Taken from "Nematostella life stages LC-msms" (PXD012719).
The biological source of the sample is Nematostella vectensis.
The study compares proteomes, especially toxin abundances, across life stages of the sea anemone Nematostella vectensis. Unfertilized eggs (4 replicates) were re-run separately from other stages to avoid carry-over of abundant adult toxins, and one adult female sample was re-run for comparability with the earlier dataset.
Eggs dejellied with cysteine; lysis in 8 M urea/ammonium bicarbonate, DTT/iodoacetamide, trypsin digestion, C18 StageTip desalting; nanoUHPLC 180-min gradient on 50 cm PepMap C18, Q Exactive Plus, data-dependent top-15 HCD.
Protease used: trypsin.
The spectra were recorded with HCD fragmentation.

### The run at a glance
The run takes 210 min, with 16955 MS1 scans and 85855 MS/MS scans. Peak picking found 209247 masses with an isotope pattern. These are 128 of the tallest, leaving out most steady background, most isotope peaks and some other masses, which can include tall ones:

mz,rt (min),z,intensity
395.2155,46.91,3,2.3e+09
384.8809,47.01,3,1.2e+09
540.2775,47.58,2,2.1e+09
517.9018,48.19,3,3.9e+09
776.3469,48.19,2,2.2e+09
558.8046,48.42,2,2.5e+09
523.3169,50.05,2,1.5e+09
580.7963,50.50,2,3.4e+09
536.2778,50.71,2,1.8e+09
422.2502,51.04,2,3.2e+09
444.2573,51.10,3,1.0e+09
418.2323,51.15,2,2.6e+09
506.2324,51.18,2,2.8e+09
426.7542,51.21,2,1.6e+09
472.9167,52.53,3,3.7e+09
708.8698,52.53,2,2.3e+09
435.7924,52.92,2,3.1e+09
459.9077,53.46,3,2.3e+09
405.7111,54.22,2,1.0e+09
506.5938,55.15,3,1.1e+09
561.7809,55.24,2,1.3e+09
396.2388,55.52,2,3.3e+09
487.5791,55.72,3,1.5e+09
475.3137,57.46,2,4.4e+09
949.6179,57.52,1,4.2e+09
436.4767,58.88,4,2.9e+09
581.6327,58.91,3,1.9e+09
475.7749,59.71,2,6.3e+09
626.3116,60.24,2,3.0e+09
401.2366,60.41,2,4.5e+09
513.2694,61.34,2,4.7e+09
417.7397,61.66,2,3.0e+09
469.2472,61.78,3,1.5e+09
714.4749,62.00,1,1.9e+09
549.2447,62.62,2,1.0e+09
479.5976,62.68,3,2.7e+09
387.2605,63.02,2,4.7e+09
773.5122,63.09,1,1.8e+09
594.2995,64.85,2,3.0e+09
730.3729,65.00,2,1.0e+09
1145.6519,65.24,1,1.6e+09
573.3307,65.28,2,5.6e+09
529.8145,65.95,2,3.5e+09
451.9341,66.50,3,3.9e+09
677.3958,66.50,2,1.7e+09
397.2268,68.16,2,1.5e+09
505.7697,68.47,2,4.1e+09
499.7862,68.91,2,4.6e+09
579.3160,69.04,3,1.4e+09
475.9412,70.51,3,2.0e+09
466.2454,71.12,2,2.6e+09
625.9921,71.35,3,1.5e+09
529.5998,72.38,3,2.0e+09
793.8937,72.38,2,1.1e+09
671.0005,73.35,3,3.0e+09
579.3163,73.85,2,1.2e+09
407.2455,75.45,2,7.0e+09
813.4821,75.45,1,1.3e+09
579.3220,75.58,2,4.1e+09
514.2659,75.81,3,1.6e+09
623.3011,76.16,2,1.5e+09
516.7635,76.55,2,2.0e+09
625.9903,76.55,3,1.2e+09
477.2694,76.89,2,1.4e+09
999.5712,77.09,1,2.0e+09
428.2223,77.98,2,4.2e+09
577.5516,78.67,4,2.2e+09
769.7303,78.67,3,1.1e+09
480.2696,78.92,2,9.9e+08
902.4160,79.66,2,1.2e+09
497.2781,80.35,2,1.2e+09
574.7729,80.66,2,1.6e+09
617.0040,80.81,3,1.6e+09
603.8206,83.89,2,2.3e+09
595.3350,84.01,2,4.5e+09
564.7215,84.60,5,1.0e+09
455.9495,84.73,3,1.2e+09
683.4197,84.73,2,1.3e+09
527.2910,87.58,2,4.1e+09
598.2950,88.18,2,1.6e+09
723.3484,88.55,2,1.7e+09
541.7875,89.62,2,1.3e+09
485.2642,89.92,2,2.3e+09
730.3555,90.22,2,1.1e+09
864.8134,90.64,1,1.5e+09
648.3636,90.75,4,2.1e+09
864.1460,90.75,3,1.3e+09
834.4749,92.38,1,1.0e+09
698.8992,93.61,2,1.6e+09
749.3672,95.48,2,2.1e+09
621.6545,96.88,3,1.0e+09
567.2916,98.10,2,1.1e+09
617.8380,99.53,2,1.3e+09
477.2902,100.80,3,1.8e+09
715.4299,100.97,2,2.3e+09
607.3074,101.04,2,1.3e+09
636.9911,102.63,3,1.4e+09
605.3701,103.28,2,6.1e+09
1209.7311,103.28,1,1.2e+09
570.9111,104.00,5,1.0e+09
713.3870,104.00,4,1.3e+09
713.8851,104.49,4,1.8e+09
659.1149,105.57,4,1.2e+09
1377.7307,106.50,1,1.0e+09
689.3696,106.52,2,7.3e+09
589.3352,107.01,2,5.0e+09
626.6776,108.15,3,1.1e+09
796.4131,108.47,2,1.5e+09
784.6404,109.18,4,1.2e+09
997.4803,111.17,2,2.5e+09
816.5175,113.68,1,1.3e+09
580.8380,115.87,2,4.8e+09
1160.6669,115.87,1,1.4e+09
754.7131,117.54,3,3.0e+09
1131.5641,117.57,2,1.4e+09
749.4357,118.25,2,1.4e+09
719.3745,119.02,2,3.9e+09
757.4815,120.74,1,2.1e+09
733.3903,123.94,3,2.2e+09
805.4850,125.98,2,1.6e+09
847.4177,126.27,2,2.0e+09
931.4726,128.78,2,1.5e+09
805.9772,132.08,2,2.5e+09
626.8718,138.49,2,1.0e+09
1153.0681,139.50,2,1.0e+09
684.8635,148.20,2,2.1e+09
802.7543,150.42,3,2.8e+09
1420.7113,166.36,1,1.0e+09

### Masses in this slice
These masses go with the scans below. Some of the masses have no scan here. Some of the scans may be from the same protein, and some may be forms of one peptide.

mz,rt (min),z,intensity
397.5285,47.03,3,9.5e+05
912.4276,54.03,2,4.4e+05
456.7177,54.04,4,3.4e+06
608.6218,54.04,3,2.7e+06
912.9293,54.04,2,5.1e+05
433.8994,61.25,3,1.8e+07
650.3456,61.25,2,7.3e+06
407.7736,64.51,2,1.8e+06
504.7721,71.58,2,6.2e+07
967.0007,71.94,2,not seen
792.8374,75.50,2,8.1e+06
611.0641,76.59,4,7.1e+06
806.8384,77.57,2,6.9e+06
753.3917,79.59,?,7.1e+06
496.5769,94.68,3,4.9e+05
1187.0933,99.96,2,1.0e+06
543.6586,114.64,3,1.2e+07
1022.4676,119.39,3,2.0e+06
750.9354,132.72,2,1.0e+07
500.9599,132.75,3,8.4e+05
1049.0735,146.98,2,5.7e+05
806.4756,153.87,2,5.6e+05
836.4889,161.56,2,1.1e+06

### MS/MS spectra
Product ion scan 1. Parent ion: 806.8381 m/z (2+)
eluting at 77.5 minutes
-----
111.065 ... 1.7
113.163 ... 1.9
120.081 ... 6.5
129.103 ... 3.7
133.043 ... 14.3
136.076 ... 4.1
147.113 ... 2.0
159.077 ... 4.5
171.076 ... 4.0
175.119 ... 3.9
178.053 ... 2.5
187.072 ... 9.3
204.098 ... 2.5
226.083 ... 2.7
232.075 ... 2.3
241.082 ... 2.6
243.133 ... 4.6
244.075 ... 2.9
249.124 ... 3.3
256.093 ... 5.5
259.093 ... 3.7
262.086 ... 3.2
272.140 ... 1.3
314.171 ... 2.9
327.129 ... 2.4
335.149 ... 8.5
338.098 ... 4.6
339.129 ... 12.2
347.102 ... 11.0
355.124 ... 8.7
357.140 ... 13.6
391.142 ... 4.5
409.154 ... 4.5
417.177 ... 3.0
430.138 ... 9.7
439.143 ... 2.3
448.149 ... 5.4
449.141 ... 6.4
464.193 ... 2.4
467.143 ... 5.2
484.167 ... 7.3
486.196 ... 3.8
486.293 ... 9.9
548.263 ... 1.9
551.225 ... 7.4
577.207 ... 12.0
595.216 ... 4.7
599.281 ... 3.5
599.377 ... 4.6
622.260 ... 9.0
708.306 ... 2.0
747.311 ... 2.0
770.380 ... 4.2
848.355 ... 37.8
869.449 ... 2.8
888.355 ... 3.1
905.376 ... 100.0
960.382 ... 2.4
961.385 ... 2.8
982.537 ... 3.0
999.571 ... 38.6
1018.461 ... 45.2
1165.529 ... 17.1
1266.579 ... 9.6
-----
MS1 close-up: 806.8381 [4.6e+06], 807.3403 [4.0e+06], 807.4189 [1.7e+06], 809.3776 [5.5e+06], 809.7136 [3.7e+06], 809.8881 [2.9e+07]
Proposed peptide: DAC(cam)TFLGPEAS(fo)EC(cam)K
Confidence: strong, 85%
Peak assignments: [(120.081, "immonium F"), (129.103, "y1-H2O"), (133.043, "immonium C(cam)"), (147.113, "y1"), (159.077, "a2"), (187.072, "b2"), (232.075, "int AC(cam)"), (244.075, "int C(cam)T-H2O"), (249.124, "int TF"), (262.086, "int C(cam)T"), (347.102, "b3"), (409.154, "int C(cam)TF"), (430.138, "b4-H2O"), (448.149, "b4"), (551.225, "y4"), (577.207, "b5-H2O"), (595.216, "b5"), (622.260, "y5"), (708.306, "b6"), (747.311, "b7-H2O"), (848.355, "y7"), (888.355, "y8-NH3"), (905.376, "y8"), (1018.461, "y9"), (1165.529, "y10"), (1266.579, "y11")]

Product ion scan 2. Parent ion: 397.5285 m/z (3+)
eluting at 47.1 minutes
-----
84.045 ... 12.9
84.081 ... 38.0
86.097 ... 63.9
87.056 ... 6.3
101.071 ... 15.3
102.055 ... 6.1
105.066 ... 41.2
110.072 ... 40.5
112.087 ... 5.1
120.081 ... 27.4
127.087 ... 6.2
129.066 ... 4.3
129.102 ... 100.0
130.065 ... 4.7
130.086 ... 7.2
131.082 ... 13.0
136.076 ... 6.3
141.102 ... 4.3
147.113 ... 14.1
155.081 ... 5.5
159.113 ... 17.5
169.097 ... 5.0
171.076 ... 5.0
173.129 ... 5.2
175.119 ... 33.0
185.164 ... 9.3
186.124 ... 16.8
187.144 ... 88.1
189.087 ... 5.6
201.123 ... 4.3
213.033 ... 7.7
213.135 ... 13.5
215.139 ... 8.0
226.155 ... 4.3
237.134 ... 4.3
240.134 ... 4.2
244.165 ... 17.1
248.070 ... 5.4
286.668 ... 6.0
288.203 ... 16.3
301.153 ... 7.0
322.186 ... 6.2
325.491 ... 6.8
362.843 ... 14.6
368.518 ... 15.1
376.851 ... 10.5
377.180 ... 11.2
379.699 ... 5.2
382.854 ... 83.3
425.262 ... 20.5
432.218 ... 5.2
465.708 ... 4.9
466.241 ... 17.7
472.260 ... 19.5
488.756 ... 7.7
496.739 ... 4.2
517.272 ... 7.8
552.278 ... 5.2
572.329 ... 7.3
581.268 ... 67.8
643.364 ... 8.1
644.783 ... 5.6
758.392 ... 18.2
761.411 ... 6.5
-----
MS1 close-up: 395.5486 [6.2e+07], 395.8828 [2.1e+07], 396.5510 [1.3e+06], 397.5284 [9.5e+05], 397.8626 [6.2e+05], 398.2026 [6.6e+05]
Proposed peptide: SC(cam)GKDAFHIR
Confidence: very strong, 99%
Peak assignments: [(84.081, "immonium K-NH3"), (86.097, "immonium L/I"), (110.072, "immonium H"), (112.087, "immonium R-NH3"), (120.081, "immonium F"), (175.119, "y1"), (213.135, "y3 2+"), (248.070, "b2"), (286.668, "y4 2+"), (288.203, "y2"), (301.153, "int GKD"), (322.186, "y5 2+"), (368.518, "y9 3+"), (379.699, "y6 2+"), (425.262, "y3"), (472.260, "y8 2+"), (552.278, "y9 2+"), (572.329, "y4"), (643.364, "y5"), (758.392, "y6")]

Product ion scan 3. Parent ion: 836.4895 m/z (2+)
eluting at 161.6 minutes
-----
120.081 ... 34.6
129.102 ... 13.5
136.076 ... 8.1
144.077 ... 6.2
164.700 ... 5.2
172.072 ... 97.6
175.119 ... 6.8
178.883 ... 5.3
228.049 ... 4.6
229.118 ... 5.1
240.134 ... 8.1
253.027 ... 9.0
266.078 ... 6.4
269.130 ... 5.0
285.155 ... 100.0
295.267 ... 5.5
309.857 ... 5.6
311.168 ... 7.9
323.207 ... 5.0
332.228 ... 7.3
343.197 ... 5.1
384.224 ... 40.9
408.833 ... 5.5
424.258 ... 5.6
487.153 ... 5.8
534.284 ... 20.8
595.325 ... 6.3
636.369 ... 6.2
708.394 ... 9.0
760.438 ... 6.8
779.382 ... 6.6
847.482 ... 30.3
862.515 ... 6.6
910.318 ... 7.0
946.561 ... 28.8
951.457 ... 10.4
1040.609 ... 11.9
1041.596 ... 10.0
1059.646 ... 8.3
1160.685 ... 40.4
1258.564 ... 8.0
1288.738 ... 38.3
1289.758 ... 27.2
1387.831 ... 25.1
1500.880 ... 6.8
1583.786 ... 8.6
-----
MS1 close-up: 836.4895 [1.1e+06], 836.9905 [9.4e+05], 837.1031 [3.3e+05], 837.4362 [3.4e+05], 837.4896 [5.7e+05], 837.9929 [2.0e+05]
Proposed peptide: (carb)-QIVQTLVSLLSDGKK
Confidence: strong, 90%
Peak assignments: [(129.102, "y1-H2O"), (144.077, "a1"), (172.072, "b1"), (285.155, "b2"), (332.228, "y3"), (343.197, "int QTL"), (384.224, "b3"), (534.284, "y5"), (595.325, "b5-H2O"), (636.369, "y12-NH3 2+"), (708.394, "b6-H2O"), (847.482, "y8"), (946.561, "y9"), (1059.646, "y10"), (1160.685, "y11"), (1288.738, "y12"), (1387.831, "y13"), (1500.880, "y14")]

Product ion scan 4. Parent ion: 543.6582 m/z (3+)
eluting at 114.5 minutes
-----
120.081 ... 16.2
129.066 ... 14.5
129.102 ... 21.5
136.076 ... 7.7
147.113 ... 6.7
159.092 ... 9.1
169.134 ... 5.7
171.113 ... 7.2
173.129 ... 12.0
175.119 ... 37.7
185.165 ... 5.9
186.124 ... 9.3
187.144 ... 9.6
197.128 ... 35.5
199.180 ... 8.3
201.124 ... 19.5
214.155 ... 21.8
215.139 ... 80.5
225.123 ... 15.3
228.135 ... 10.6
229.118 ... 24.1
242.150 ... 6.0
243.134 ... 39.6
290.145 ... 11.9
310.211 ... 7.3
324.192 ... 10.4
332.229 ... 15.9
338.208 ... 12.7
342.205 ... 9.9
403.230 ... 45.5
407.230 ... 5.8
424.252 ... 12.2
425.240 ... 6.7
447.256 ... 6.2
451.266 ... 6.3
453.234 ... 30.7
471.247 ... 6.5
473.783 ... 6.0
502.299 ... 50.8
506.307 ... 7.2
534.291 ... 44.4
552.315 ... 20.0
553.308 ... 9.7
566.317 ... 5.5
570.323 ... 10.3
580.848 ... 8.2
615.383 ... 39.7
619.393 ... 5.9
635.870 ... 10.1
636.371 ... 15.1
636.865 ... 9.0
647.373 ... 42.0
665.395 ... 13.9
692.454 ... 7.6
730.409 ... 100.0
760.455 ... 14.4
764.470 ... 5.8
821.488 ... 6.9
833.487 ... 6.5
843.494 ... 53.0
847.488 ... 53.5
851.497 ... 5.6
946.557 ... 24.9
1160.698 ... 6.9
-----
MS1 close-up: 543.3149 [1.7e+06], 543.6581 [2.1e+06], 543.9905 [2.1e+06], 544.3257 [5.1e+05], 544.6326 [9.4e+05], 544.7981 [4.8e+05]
Against scan 3, the neutral mass is about 43.01 Da lighter. The peaks in common include that scan's y3, y5, y8, y9 and y11. Shifted by that mass: scan 3's b2 to 242.150.
Proposed peptide: QIVQTLVSLLSDGKK
Confidence: very strong, 99%
Peak assignments: [(129.102, "y1-H2O"), (147.113, "y1"), (214.155, "a2"), (225.123, "b2-NH3"), (242.150, "b2"), (324.192, "y6 2+"), (332.229, "y3"), (424.252, "y8 2+"), (447.256, "y4"), (451.266, "b4-H2O"), (473.783, "y9 2+"), (534.291, "y5"), (552.315, "b5-H2O"), (570.323, "b5"), (580.848, "y11 2+"), (635.870, "y12-H2O 2+"), (636.371, "y12-NH3 2+"), (647.373, "y6"), (665.395, "b6-H2O"), (760.455, "y7"), (764.470, "b7-H2O"), (847.488, "y8"), (851.497, "b8-H2O"), (946.557, "y9"), (1160.698, "y11")]

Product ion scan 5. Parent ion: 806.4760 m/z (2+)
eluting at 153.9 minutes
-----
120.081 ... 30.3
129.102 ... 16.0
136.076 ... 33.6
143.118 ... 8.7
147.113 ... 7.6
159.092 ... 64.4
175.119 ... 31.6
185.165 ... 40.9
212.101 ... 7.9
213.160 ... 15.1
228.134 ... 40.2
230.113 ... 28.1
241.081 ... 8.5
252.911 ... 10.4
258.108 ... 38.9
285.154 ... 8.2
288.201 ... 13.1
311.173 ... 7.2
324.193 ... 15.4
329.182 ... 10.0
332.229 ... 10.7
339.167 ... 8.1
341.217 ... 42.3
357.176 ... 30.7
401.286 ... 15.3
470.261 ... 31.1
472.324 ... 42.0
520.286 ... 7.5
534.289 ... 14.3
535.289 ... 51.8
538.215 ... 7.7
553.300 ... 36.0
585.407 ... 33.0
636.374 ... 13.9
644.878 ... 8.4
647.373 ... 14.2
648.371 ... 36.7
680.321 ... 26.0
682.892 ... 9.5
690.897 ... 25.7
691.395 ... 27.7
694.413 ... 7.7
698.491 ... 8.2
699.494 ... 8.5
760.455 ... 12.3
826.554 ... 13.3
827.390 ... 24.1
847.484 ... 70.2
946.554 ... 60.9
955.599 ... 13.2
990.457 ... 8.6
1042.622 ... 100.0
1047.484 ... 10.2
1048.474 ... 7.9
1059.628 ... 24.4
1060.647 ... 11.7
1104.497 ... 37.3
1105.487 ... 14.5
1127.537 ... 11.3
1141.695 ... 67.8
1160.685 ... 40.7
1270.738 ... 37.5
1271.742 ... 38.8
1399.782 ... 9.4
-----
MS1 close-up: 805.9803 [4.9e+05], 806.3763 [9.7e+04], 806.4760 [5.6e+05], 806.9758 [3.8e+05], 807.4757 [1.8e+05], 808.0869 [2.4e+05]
Against scan 4, this peptide measures about 17.02 Da lighter. Shared peaks include that scan's y1, y3, y5, y6, y7, y8, y9 and y11. Shifted by that mass: scan 4's b5 to 553.300.
Proposed peptide: (pyro)-QIVQTLVSLLSDGKK
Confidence: strong, 90%
Peak assignments: [(129.102, "y1-H2O"), (147.113, "y1"), (311.173, "int VQT-H2O"), (324.193, "b3"), (329.182, "int VQT"), (332.229, "y3"), (534.289, "y5"), (535.289, "b5-H2O"), (553.300, "b5"), (644.878, "y12 2+"), (647.373, "y6"), (648.371, "b6-H2O"), (694.413, "y13 2+"), (760.455, "y7"), (847.484, "y8"), (946.554, "y9"), (1042.622, "y10-NH3"), (1059.628, "y10"), (1060.647, "b10-H2O"), (1160.685, "y11"), (1270.738, "y12-H2O"), (1271.742, "y12-H2O isotope")]
Likely interfering peptide: IVQEVSEQLIALLR/2 at m/z 805.98, with y1 175.119, b2 213.160, y2 288.201, b3 341.217, y3 401.286, b4 470.261, y4 472.324, y5 585.407, y6 698.491, y7 826.554, y8 955.599, y10 1141.695

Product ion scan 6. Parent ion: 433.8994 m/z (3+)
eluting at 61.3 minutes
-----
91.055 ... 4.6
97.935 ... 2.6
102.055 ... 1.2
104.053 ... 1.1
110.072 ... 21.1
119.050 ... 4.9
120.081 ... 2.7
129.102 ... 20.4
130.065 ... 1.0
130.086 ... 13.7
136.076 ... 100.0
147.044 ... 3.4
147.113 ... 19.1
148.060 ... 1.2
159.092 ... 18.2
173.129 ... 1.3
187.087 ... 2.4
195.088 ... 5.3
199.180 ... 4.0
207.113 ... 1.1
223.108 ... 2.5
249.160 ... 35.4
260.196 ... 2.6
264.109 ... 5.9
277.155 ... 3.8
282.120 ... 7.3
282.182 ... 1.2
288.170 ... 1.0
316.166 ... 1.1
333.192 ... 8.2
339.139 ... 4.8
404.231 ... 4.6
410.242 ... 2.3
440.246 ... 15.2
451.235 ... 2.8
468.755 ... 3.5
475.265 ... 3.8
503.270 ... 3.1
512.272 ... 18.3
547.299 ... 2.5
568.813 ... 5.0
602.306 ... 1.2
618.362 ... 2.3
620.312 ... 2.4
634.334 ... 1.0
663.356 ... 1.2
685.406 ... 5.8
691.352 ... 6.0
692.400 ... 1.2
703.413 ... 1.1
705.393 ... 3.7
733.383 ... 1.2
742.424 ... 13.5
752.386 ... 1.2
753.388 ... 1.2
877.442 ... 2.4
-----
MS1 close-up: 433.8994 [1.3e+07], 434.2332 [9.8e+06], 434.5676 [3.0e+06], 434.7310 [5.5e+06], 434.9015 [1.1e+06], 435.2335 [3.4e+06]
Proposed peptide: YISGHGPLAAWK
Confidence: very strong, 99%
Peak assignments: [(110.072, "immonium H"), (129.102, "y1-H2O"), (130.086, "y1-NH3"), (136.076, "immonium Y"), (147.113, "y1"), (159.092, "immonium W"), (195.088, "int GH"), (249.160, "a2"), (264.109, "int SGH-H2O"), (277.155, "b2"), (282.120, "int SGH"), (282.182, "int PLA"), (316.166, "y2-NH3"), (333.192, "y2"), (339.139, "int SGHG"), (404.231, "y3"), (440.246, "y8 2+"), (468.755, "y9 2+"), (475.265, "y4"), (503.270, "y10-H2O 2+"), (512.272, "y10 2+"), (568.813, "y11 2+"), (685.406, "y6"), (742.424, "y7")]

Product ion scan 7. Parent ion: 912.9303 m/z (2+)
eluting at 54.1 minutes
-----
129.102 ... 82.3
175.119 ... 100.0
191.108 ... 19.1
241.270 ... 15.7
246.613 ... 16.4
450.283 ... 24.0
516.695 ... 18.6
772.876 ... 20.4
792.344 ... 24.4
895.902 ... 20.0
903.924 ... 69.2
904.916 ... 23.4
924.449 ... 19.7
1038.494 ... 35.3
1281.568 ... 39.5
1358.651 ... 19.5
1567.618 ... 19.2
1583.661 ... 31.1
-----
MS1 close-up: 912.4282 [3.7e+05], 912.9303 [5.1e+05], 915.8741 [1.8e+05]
Proposed peptide: KLGEDNENC(cam)QWFKR isolated at M+1
Confidence: strong, 90%
Peak assignments: [(175.119, "y1"), (450.283, "y3"), (924.449, "y6"), (1038.494, "y7"), (1281.568, "y9")]

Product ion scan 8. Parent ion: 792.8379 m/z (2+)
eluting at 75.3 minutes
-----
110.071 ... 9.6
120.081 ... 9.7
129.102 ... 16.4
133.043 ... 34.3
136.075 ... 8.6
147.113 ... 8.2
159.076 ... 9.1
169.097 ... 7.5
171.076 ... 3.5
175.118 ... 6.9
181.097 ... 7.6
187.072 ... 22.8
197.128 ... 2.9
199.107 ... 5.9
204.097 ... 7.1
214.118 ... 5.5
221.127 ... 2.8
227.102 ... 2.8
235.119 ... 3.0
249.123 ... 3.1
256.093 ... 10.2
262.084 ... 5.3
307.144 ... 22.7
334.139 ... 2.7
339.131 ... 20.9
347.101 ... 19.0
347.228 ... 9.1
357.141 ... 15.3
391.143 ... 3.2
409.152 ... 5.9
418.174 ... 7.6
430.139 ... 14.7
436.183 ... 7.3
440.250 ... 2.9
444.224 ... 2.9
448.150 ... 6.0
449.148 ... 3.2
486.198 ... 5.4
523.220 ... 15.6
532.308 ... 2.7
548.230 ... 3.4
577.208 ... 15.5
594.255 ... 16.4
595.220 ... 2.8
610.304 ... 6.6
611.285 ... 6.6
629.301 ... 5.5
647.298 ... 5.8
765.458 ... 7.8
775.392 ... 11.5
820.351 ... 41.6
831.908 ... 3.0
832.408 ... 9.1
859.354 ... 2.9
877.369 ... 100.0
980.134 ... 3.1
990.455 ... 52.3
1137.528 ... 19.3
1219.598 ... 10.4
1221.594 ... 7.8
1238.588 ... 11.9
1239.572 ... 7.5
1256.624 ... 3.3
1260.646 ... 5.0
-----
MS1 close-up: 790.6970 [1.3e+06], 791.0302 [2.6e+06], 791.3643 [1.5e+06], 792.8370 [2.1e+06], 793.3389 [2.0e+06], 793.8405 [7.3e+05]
Compared with scan 1, this peptide measures about 28.00 Da lighter. The peaks in common include scan 1's b2, b3, b4, b5 and y1. Moved by the same mass: scan 1's y4 to 523.220, y5 to 594.255, y7 to 820.351, y8 to 877.369, y9 to 990.455.
Proposed peptide: DAC(cam)TFLGPEASEC(cam)K
Confidence: very strong, 99%
Peak assignments: [(120.081, "immonium F"), (129.102, "y1-H2O"), (133.043, "immonium C(cam)"), (147.113, "y1"), (159.076, "a2"), (187.072, "b2"), (199.107, "int PE-CO"), (221.127, "int TF-CO"), (227.102, "int PE"), (249.123, "int TF"), (262.084, "int C(cam)T"), (307.144, "y2"), (347.101, "b3"), (391.143, "int C(cam)TF-H2O"), (409.152, "int C(cam)TF"), (418.174, "y3-H2O"), (430.139, "b4-H2O"), (436.183, "y3"), (448.150, "b4"), (523.220, "y4"), (577.208, "b5-H2O"), (594.255, "y5"), (595.220, "b5"), (611.285, "y11-NH3 2+"), (820.351, "y7"), (859.354, "y8-H2O"), (877.369, "y8"), (990.455, "y9"), (1137.528, "y10"), (1238.588, "y11")]

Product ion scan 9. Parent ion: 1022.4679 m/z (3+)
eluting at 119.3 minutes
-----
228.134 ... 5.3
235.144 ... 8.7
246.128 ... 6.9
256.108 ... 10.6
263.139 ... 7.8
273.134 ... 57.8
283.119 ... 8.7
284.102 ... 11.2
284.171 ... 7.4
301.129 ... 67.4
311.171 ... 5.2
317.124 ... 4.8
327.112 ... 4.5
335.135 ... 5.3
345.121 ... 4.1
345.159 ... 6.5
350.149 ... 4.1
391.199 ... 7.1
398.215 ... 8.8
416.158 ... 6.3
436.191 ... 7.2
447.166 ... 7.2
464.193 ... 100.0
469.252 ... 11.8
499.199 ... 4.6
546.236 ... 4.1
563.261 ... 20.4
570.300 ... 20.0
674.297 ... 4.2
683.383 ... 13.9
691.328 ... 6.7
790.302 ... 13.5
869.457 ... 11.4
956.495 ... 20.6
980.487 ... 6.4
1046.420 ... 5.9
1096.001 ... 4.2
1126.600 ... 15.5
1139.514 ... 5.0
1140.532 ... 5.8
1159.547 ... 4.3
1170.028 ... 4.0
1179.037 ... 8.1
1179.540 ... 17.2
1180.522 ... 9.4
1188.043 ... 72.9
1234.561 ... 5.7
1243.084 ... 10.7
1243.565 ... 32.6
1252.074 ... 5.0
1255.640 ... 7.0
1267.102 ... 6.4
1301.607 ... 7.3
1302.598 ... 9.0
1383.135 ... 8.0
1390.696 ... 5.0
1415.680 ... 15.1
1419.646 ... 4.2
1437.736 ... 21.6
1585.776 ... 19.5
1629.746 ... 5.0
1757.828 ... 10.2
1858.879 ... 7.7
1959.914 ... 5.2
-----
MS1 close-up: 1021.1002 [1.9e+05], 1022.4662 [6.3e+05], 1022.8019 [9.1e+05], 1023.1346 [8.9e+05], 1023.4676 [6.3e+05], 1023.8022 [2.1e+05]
Proposed peptide: NWYVQPSC(cam)ATTGDGLC(cam)EGLSWLTANHK
Confidence: very strong, 99%
Peak assignments: [(228.134, "int VQ"), (235.144, "int YV-CO"), (263.139, "int YV"), (273.134, "a2"), (283.119, "b2-H2O"), (284.102, "b2-NH3"), (284.171, "y2"), (301.129, "b2"), (327.112, "int PSC(cam)-H2O"), (345.121, "int PSC(cam)"), (350.149, "int WY"), (391.199, "int YVQ"), (398.215, "y3"), (416.158, "int PSC(cam)A"), (447.166, "b3-NH3"), (464.193, "b3"), (469.252, "y4"), (546.236, "b4-NH3"), (563.261, "b4"), (570.300, "y5"), (674.297, "b5-NH3"), (683.383, "y6"), (869.457, "y7"), (956.495, "y8"), (1096.001, "y20 2+"), (1126.600, "y10"), (1139.514, "y21 2+"), (1179.037, "y22-H2O 2+"), (1179.540, "y22-H2O 2+ isotope"), (1188.043, "y22 2+"), (1243.565, "y23-NH3 2+"), (1252.074, "y23 2+"), (1255.640, "y11"), (1301.607, "y24 2+"), (1383.135, "y25 2+"), (1415.680, "y12"), (1585.776, "y14"), (1757.828, "y16"), (1858.879, "y17"), (1959.914, "y18")]

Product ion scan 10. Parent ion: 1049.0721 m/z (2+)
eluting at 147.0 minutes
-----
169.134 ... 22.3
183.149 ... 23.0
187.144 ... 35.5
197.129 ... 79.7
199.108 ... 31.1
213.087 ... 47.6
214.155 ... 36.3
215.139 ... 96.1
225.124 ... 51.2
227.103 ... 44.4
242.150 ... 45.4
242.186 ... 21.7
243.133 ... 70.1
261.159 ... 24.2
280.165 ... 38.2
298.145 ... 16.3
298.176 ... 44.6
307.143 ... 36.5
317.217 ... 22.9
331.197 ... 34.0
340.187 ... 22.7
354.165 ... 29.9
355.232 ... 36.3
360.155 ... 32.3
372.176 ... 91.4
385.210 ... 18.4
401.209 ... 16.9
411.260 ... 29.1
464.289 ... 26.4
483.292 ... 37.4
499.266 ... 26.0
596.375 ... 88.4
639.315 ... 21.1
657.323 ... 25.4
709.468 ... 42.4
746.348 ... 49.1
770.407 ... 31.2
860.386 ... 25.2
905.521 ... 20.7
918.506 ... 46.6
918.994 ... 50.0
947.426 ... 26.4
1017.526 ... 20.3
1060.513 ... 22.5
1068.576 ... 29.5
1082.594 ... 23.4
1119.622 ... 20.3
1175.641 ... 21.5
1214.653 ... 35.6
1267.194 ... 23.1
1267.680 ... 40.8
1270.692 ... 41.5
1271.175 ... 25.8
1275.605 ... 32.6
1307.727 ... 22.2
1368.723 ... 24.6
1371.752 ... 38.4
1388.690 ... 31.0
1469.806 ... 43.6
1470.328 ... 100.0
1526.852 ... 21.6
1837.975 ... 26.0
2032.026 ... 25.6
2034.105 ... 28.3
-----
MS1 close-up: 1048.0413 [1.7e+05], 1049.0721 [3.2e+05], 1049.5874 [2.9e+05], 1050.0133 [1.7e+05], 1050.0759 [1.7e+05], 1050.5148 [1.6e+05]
Proposed peptide: (cam)-AIIQLILSQLSNPDQVC(cam)K
Confidence: moderate, 75%
Peak assignments: [(214.155, "a2"), (242.150, "b2"), (307.143, "y2"), (355.232, "b3"), (483.292, "b4"), (596.375, "b5"), (709.468, "b6"), (746.348, "y6"), (860.386, "y7"), (947.426, "y8"), (1060.513, "y9"), (1275.605, "y11"), (1388.690, "y12"), (1837.975, "y16-H2O")]

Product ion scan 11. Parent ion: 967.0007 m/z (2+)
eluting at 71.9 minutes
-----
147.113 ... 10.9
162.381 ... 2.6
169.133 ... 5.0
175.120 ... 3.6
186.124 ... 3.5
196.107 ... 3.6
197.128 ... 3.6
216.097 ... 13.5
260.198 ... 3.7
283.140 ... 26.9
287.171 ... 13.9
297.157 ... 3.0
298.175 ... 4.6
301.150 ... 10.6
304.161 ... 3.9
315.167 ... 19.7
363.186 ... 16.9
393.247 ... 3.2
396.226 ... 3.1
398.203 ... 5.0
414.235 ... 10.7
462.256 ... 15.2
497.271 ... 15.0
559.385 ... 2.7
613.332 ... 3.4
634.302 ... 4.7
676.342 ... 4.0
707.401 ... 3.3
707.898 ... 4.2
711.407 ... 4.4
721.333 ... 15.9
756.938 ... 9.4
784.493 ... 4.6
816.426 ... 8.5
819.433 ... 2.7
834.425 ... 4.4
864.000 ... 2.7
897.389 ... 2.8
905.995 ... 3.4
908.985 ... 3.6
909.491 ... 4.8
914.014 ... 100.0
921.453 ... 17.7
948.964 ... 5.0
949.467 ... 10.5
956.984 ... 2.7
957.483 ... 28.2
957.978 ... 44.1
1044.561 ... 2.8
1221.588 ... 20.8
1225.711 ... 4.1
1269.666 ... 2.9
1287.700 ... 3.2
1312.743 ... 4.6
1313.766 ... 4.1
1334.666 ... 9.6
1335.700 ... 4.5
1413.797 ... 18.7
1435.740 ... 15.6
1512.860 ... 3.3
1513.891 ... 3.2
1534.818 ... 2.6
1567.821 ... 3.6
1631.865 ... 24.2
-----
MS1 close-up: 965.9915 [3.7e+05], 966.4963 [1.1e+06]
Proposed peptide: DGKPVTLSNVSISGDVSEK isolated at M+1
Confidence: very strong, 99%
Peak assignments: [(147.113, "y1"), (169.133, "int PV-CO"), (186.124, "int GK"), (197.128, "int PV"), (283.140, "b3-H2O"), (297.157, "int LSN-H2O"), (298.175, "int PVT"), (301.150, "b3"), (315.167, "int LSN"), (363.186, "y3"), (398.203, "b4"), (414.235, "int LSNV"), (462.256, "y4"), (497.271, "b5"), (634.302, "y6"), (711.407, "b7"), (721.333, "y7"), (816.426, "y16 2+"), (834.425, "y8"), (908.985, "y18 2+"), (909.491, "y18 2+ isotope"), (921.453, "y9"), (957.483, "parent-H2O 2+"), (957.978, "parent-NH3 2+"), (1221.588, "y12"), (1334.666, "y13"), (1435.740, "y14"), (1534.818, "y15"), (1631.865, "y16")]

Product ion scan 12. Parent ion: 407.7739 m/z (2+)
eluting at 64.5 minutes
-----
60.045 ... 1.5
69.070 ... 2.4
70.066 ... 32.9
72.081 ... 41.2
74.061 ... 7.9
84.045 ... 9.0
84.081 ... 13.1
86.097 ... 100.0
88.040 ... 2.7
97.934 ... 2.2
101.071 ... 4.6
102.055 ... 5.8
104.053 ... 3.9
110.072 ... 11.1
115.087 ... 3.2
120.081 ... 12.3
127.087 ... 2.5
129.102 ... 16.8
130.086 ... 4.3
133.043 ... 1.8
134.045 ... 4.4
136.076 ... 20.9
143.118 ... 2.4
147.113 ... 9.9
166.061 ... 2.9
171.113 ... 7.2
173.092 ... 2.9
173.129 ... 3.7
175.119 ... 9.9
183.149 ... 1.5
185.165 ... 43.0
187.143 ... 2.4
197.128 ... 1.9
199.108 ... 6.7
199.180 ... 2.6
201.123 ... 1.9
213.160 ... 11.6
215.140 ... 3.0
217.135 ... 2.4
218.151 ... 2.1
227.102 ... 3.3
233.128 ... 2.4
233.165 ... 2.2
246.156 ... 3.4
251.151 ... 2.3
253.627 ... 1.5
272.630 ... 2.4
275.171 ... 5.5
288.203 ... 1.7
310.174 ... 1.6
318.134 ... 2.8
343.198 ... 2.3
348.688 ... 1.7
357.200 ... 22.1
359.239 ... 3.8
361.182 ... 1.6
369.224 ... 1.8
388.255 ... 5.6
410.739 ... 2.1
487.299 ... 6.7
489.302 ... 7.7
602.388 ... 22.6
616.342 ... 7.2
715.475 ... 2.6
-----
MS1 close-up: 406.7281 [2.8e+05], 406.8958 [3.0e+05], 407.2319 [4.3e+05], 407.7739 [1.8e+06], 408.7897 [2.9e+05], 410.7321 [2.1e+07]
Proposed peptide: VIITLGAK
Confidence: very strong, 99%
Peak assignments: [(72.081, "immonium V"), (74.061, "immonium T"), (84.081, "immonium K-NH3"), (86.097, "immonium L/I"), (129.102, "y1-H2O"), (130.086, "y1-NH3"), (143.118, "int LG-CO"), (147.113, "y1"), (171.113, "int LG"), (185.165, "a2"), (187.143, "int IT-CO"), (197.128, "int IT-H2O"), (201.123, "y2-NH3"), (213.160, "b2"), (215.140, "int IT"), (218.151, "y2"), (275.171, "y3"), (343.198, "int TLGA"), (388.255, "y4"), (489.302, "y5"), (602.388, "y6"), (715.475, "y7")]

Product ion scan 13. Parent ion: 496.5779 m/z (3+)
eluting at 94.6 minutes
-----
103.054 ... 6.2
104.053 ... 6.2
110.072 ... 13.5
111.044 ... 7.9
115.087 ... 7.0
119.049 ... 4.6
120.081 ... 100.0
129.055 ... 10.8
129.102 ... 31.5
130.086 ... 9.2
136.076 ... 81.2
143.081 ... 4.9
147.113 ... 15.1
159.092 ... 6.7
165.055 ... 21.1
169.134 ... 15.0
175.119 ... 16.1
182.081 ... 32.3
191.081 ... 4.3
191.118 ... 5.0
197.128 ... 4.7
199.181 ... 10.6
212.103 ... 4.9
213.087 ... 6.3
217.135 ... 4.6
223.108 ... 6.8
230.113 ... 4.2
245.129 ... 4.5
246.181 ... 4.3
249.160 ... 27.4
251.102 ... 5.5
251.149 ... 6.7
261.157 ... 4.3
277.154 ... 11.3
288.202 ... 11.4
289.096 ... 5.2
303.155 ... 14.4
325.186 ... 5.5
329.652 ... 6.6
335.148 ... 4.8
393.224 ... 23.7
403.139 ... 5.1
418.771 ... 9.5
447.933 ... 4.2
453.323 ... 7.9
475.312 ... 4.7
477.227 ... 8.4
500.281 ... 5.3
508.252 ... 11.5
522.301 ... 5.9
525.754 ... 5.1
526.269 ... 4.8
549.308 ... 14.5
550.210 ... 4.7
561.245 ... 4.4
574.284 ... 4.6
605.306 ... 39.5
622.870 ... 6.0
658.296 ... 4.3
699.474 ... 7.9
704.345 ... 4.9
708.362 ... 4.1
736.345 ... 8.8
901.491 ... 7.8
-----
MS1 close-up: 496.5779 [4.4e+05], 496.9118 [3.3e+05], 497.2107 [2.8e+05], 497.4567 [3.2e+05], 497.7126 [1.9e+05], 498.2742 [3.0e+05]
Proposed peptide: SKIEDYFPDFAR
Confidence: strong, 90%
Peak assignments: [(120.081, "immonium F"), (136.076, "immonium Y"), (175.119, "y1"), (303.155, "y5 2+"), (393.224, "y3"), (508.252, "y4"), (605.306, "y5"), (736.345, "b6")]

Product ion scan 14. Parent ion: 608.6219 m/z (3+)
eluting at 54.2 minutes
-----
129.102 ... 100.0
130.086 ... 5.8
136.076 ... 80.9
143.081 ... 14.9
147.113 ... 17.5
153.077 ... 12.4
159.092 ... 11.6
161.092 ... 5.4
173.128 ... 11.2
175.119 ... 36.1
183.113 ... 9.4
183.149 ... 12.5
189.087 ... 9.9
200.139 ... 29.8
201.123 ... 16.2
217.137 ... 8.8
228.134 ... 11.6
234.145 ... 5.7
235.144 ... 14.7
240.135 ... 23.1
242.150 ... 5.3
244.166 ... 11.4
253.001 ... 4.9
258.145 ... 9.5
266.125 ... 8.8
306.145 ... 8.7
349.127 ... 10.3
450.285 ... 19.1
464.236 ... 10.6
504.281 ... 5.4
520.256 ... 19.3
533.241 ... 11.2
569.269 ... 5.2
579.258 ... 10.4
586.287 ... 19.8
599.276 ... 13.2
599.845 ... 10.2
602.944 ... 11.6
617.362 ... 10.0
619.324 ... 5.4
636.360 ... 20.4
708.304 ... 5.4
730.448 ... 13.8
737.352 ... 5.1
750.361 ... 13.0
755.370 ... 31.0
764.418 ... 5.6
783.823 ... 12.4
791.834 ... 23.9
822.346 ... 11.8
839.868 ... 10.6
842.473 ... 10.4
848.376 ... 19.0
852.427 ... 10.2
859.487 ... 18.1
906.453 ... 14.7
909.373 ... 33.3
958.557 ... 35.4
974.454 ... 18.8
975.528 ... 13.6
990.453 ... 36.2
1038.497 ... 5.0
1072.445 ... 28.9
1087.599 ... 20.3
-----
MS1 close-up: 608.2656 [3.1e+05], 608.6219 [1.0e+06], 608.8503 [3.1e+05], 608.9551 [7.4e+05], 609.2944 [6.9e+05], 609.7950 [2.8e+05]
Proposed peptide: KLGEDNENC(cam)QWFKR
Confidence: very strong, 99%
Peak assignments: [(159.092, "immonium W"), (175.119, "y1"), (450.285, "y3"), (602.944, "parent-NH3 3+"), (619.324, "y4-NH3"), (636.360, "y4"), (764.418, "y5"), (791.834, "y12 2+"), (839.868, "y13-NH3 2+"), (848.376, "y13 2+"), (1038.497, "y7")]

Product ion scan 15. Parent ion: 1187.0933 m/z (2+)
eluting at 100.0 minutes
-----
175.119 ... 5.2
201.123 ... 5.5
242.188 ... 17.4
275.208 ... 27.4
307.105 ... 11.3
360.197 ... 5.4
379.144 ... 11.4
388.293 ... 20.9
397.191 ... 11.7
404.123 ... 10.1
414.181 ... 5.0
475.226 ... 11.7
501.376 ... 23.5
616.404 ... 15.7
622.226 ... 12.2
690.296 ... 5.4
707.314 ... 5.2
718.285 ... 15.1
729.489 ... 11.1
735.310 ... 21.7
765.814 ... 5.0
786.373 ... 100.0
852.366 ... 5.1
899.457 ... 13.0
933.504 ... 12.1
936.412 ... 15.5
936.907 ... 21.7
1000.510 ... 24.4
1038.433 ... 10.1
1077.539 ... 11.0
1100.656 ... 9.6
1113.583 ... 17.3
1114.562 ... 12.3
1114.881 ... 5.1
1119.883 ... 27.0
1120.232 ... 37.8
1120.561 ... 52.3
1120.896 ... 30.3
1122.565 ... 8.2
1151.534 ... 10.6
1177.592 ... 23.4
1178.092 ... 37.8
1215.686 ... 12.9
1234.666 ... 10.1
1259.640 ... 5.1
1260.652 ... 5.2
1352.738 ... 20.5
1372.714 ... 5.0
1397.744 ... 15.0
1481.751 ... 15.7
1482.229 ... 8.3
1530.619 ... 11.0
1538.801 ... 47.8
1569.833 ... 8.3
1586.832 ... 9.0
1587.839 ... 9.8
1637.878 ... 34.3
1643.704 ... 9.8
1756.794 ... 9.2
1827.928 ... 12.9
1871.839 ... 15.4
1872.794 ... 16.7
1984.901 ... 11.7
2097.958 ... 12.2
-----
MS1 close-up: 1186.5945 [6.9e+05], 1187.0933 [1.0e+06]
Proposed peptide: FAC(cam)ENIVGEHDEEIIDILKK isolated at M+1
Confidence: very strong, 99%
Peak assignments: [(242.188, "int LK"), (275.208, "y2"), (379.144, "b3"), (388.293, "y3"), (404.123, "int C(cam)EN"), (501.376, "y4"), (616.404, "y5"), (622.226, "b5"), (707.314, "a6"), (718.285, "b6-NH3"), (729.489, "y6"), (735.310, "b6"), (765.814, "b13 2+"), (936.412, "b16 2+"), (936.907, "b16 2+ isotope"), (1077.539, "y18 2+"), (1100.656, "y9"), (1177.592, "parent-H2O 2+"), (1178.092, "parent-NH3 2+"), (1215.686, "y10"), (1352.738, "y11"), (1530.619, "b13"), (1538.801, "y13"), (1637.878, "y14"), (1643.704, "b14"), (1756.794, "b15"), (1984.901, "b17")]

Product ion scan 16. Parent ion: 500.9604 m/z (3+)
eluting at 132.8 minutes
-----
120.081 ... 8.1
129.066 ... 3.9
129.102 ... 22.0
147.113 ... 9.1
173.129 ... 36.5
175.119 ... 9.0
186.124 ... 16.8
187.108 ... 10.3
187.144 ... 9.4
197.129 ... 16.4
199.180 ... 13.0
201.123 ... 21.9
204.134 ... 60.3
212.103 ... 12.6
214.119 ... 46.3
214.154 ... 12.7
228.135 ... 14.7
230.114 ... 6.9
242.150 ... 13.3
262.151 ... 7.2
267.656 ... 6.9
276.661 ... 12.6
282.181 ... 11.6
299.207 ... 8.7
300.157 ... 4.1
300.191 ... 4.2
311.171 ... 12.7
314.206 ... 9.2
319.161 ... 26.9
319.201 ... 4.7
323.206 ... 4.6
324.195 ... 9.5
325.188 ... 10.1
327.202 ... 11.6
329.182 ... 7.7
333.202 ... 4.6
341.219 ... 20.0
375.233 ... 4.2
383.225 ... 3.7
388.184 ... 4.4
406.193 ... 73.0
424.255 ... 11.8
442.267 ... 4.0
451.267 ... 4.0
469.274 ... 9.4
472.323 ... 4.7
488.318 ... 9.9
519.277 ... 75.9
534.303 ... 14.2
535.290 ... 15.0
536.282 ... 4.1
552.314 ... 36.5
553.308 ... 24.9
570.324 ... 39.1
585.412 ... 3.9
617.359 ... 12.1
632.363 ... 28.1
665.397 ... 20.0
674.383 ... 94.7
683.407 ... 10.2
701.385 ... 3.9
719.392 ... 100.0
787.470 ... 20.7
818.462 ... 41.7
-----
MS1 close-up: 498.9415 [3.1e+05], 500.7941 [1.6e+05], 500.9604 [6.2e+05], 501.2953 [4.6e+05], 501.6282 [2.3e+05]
Compared with scan 4, this peptide measures about 128.09 Da lighter. Recurring here: that scan's b2, b5 and y1. Shifted by that mass: scan 4's y3 to 204.134 (y2 here), y4 to 319.161 (y3 here), y5 to 406.193 (y4 here), y6 to 519.277 (y5 here), y7 to 632.363 (y6 here).
Proposed peptide: QIVQTLVSLLSDGK
Confidence: very strong, 99%
Peak assignments: [(129.102, "y1-H2O"), (147.113, "y1"), (173.129, "int SL-CO"), (186.124, "y2-H2O"), (187.108, "y2-NH3"), (201.123, "int SL"), (204.134, "y2"), (212.103, "int QT-H2O"), (214.154, "a2"), (228.135, "int VQ"), (230.114, "int QT"), (242.150, "b2"), (282.181, "int LVS-H2O"), (300.191, "int LVS"), (311.171, "int VQT-H2O"), (314.206, "int TLV"), (319.161, "y3"), (323.206, "b3-H2O"), (324.195, "b3-NH3"), (329.182, "int VQT"), (341.219, "b3"), (388.184, "y4-H2O"), (406.193, "y4"), (442.267, "int IVQT"), (451.267, "b4-H2O"), (469.274, "b4"), (519.277, "y5"), (552.314, "b5-H2O"), (570.324, "b5"), (632.363, "y6"), (665.397, "b6-H2O"), (683.407, "b6"), (701.385, "y7-H2O"), (719.392, "y7"), (818.462, "y8")]

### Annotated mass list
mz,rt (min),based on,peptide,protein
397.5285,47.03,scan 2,SC(cam)GKDAFHIR,60S ribosomal protein L10 (A7RJH6)
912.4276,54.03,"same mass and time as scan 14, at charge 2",KLGEDNENC(cam)QWFKR,Uncharacterized protein (A7T9B2)
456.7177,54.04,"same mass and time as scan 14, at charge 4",KLGEDNENC(cam)QWFKR,Uncharacterized protein (A7T9B2)
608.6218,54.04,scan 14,KLGEDNENC(cam)QWFKR,Uncharacterized protein (A7T9B2)
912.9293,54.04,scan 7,KLGEDNENC(cam)QWFKR isolated at M+1,Uncharacterized protein (A7T9B2)
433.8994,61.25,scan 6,YISGHGPLAAWK,60S ribosomal protein L10 (A7RJH6)
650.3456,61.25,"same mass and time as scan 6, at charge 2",YISGHGPLAAWK,60S ribosomal protein L10 (A7RJH6)
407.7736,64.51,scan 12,VIITLGAK,Ribokinase (A7RP08)
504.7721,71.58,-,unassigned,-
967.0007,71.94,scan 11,DGKPVTLSNVSISGDVSEK isolated at M+1,DUF3456 domain-containing protein (A7RY51)
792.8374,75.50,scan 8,DAC(cam)TFLGPEASEC(cam)K,Prosaposin (A7SXX5)
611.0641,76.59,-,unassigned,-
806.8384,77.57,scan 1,DAC(cam)TFLGPEAS(fo)EC(cam)K,Prosaposin (A7SXX5)
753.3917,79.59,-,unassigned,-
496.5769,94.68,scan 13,SKIEDYFPDFAR,Guanine nucleotide-binding protein G(s) subunit alpha (A7RHA6)
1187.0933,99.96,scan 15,FAC(cam)ENIVGEHDEEIIDILKK isolated at M+1,DUF3456 domain-containing protein (A7RY51)
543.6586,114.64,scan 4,QIVQTLVSLLSDGKK,Prosaposin (A7SXX5)
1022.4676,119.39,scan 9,NWYVQPSC(cam)ATTGDGLC(cam)EGLSWLTANHK,ADP-ribosylation factor 6 (A7S616)
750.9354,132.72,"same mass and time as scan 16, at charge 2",QIVQTLVSLLSDGK,Prosaposin (A7SXX5)
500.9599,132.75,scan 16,QIVQTLVSLLSDGK,Prosaposin (A7SXX5)
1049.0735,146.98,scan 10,(cam)-AIIQLILSQLSNPDQVC(cam)K (uncertain),"Prosaposin (A7SXX5), if the peptide is right"
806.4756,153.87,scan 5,(pyro)-QIVQTLVSLLSDGKK,Prosaposin (A7SXX5)
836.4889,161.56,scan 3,(carb)-QIVQTLVSLLSDGKK,Prosaposin (A7SXX5)

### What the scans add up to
- Scans 1, 3, 4, 5, 8 and 16: 3 peptides of Prosaposin (NEMVEDRAFT_v1g248018, A7SXX5). These scans cover residues 54-67 and 181-195 of its 468 residues. Scan 10 may belong here too.
- Scans 2 and 6: 2 peptides of 60S ribosomal protein L10 (NEMVEDRAFT_v1g178746, A7RJH6). These scans cover residues 79-88 and 199-210 of its 214 residues.
- Scans 11 and 15: 2 peptides of DUF3456 domain-containing protein (NEMVEDRAFT_v1g97340, A7RY51). These scans cover residues 83-101 and 104-123 of its 140 residues.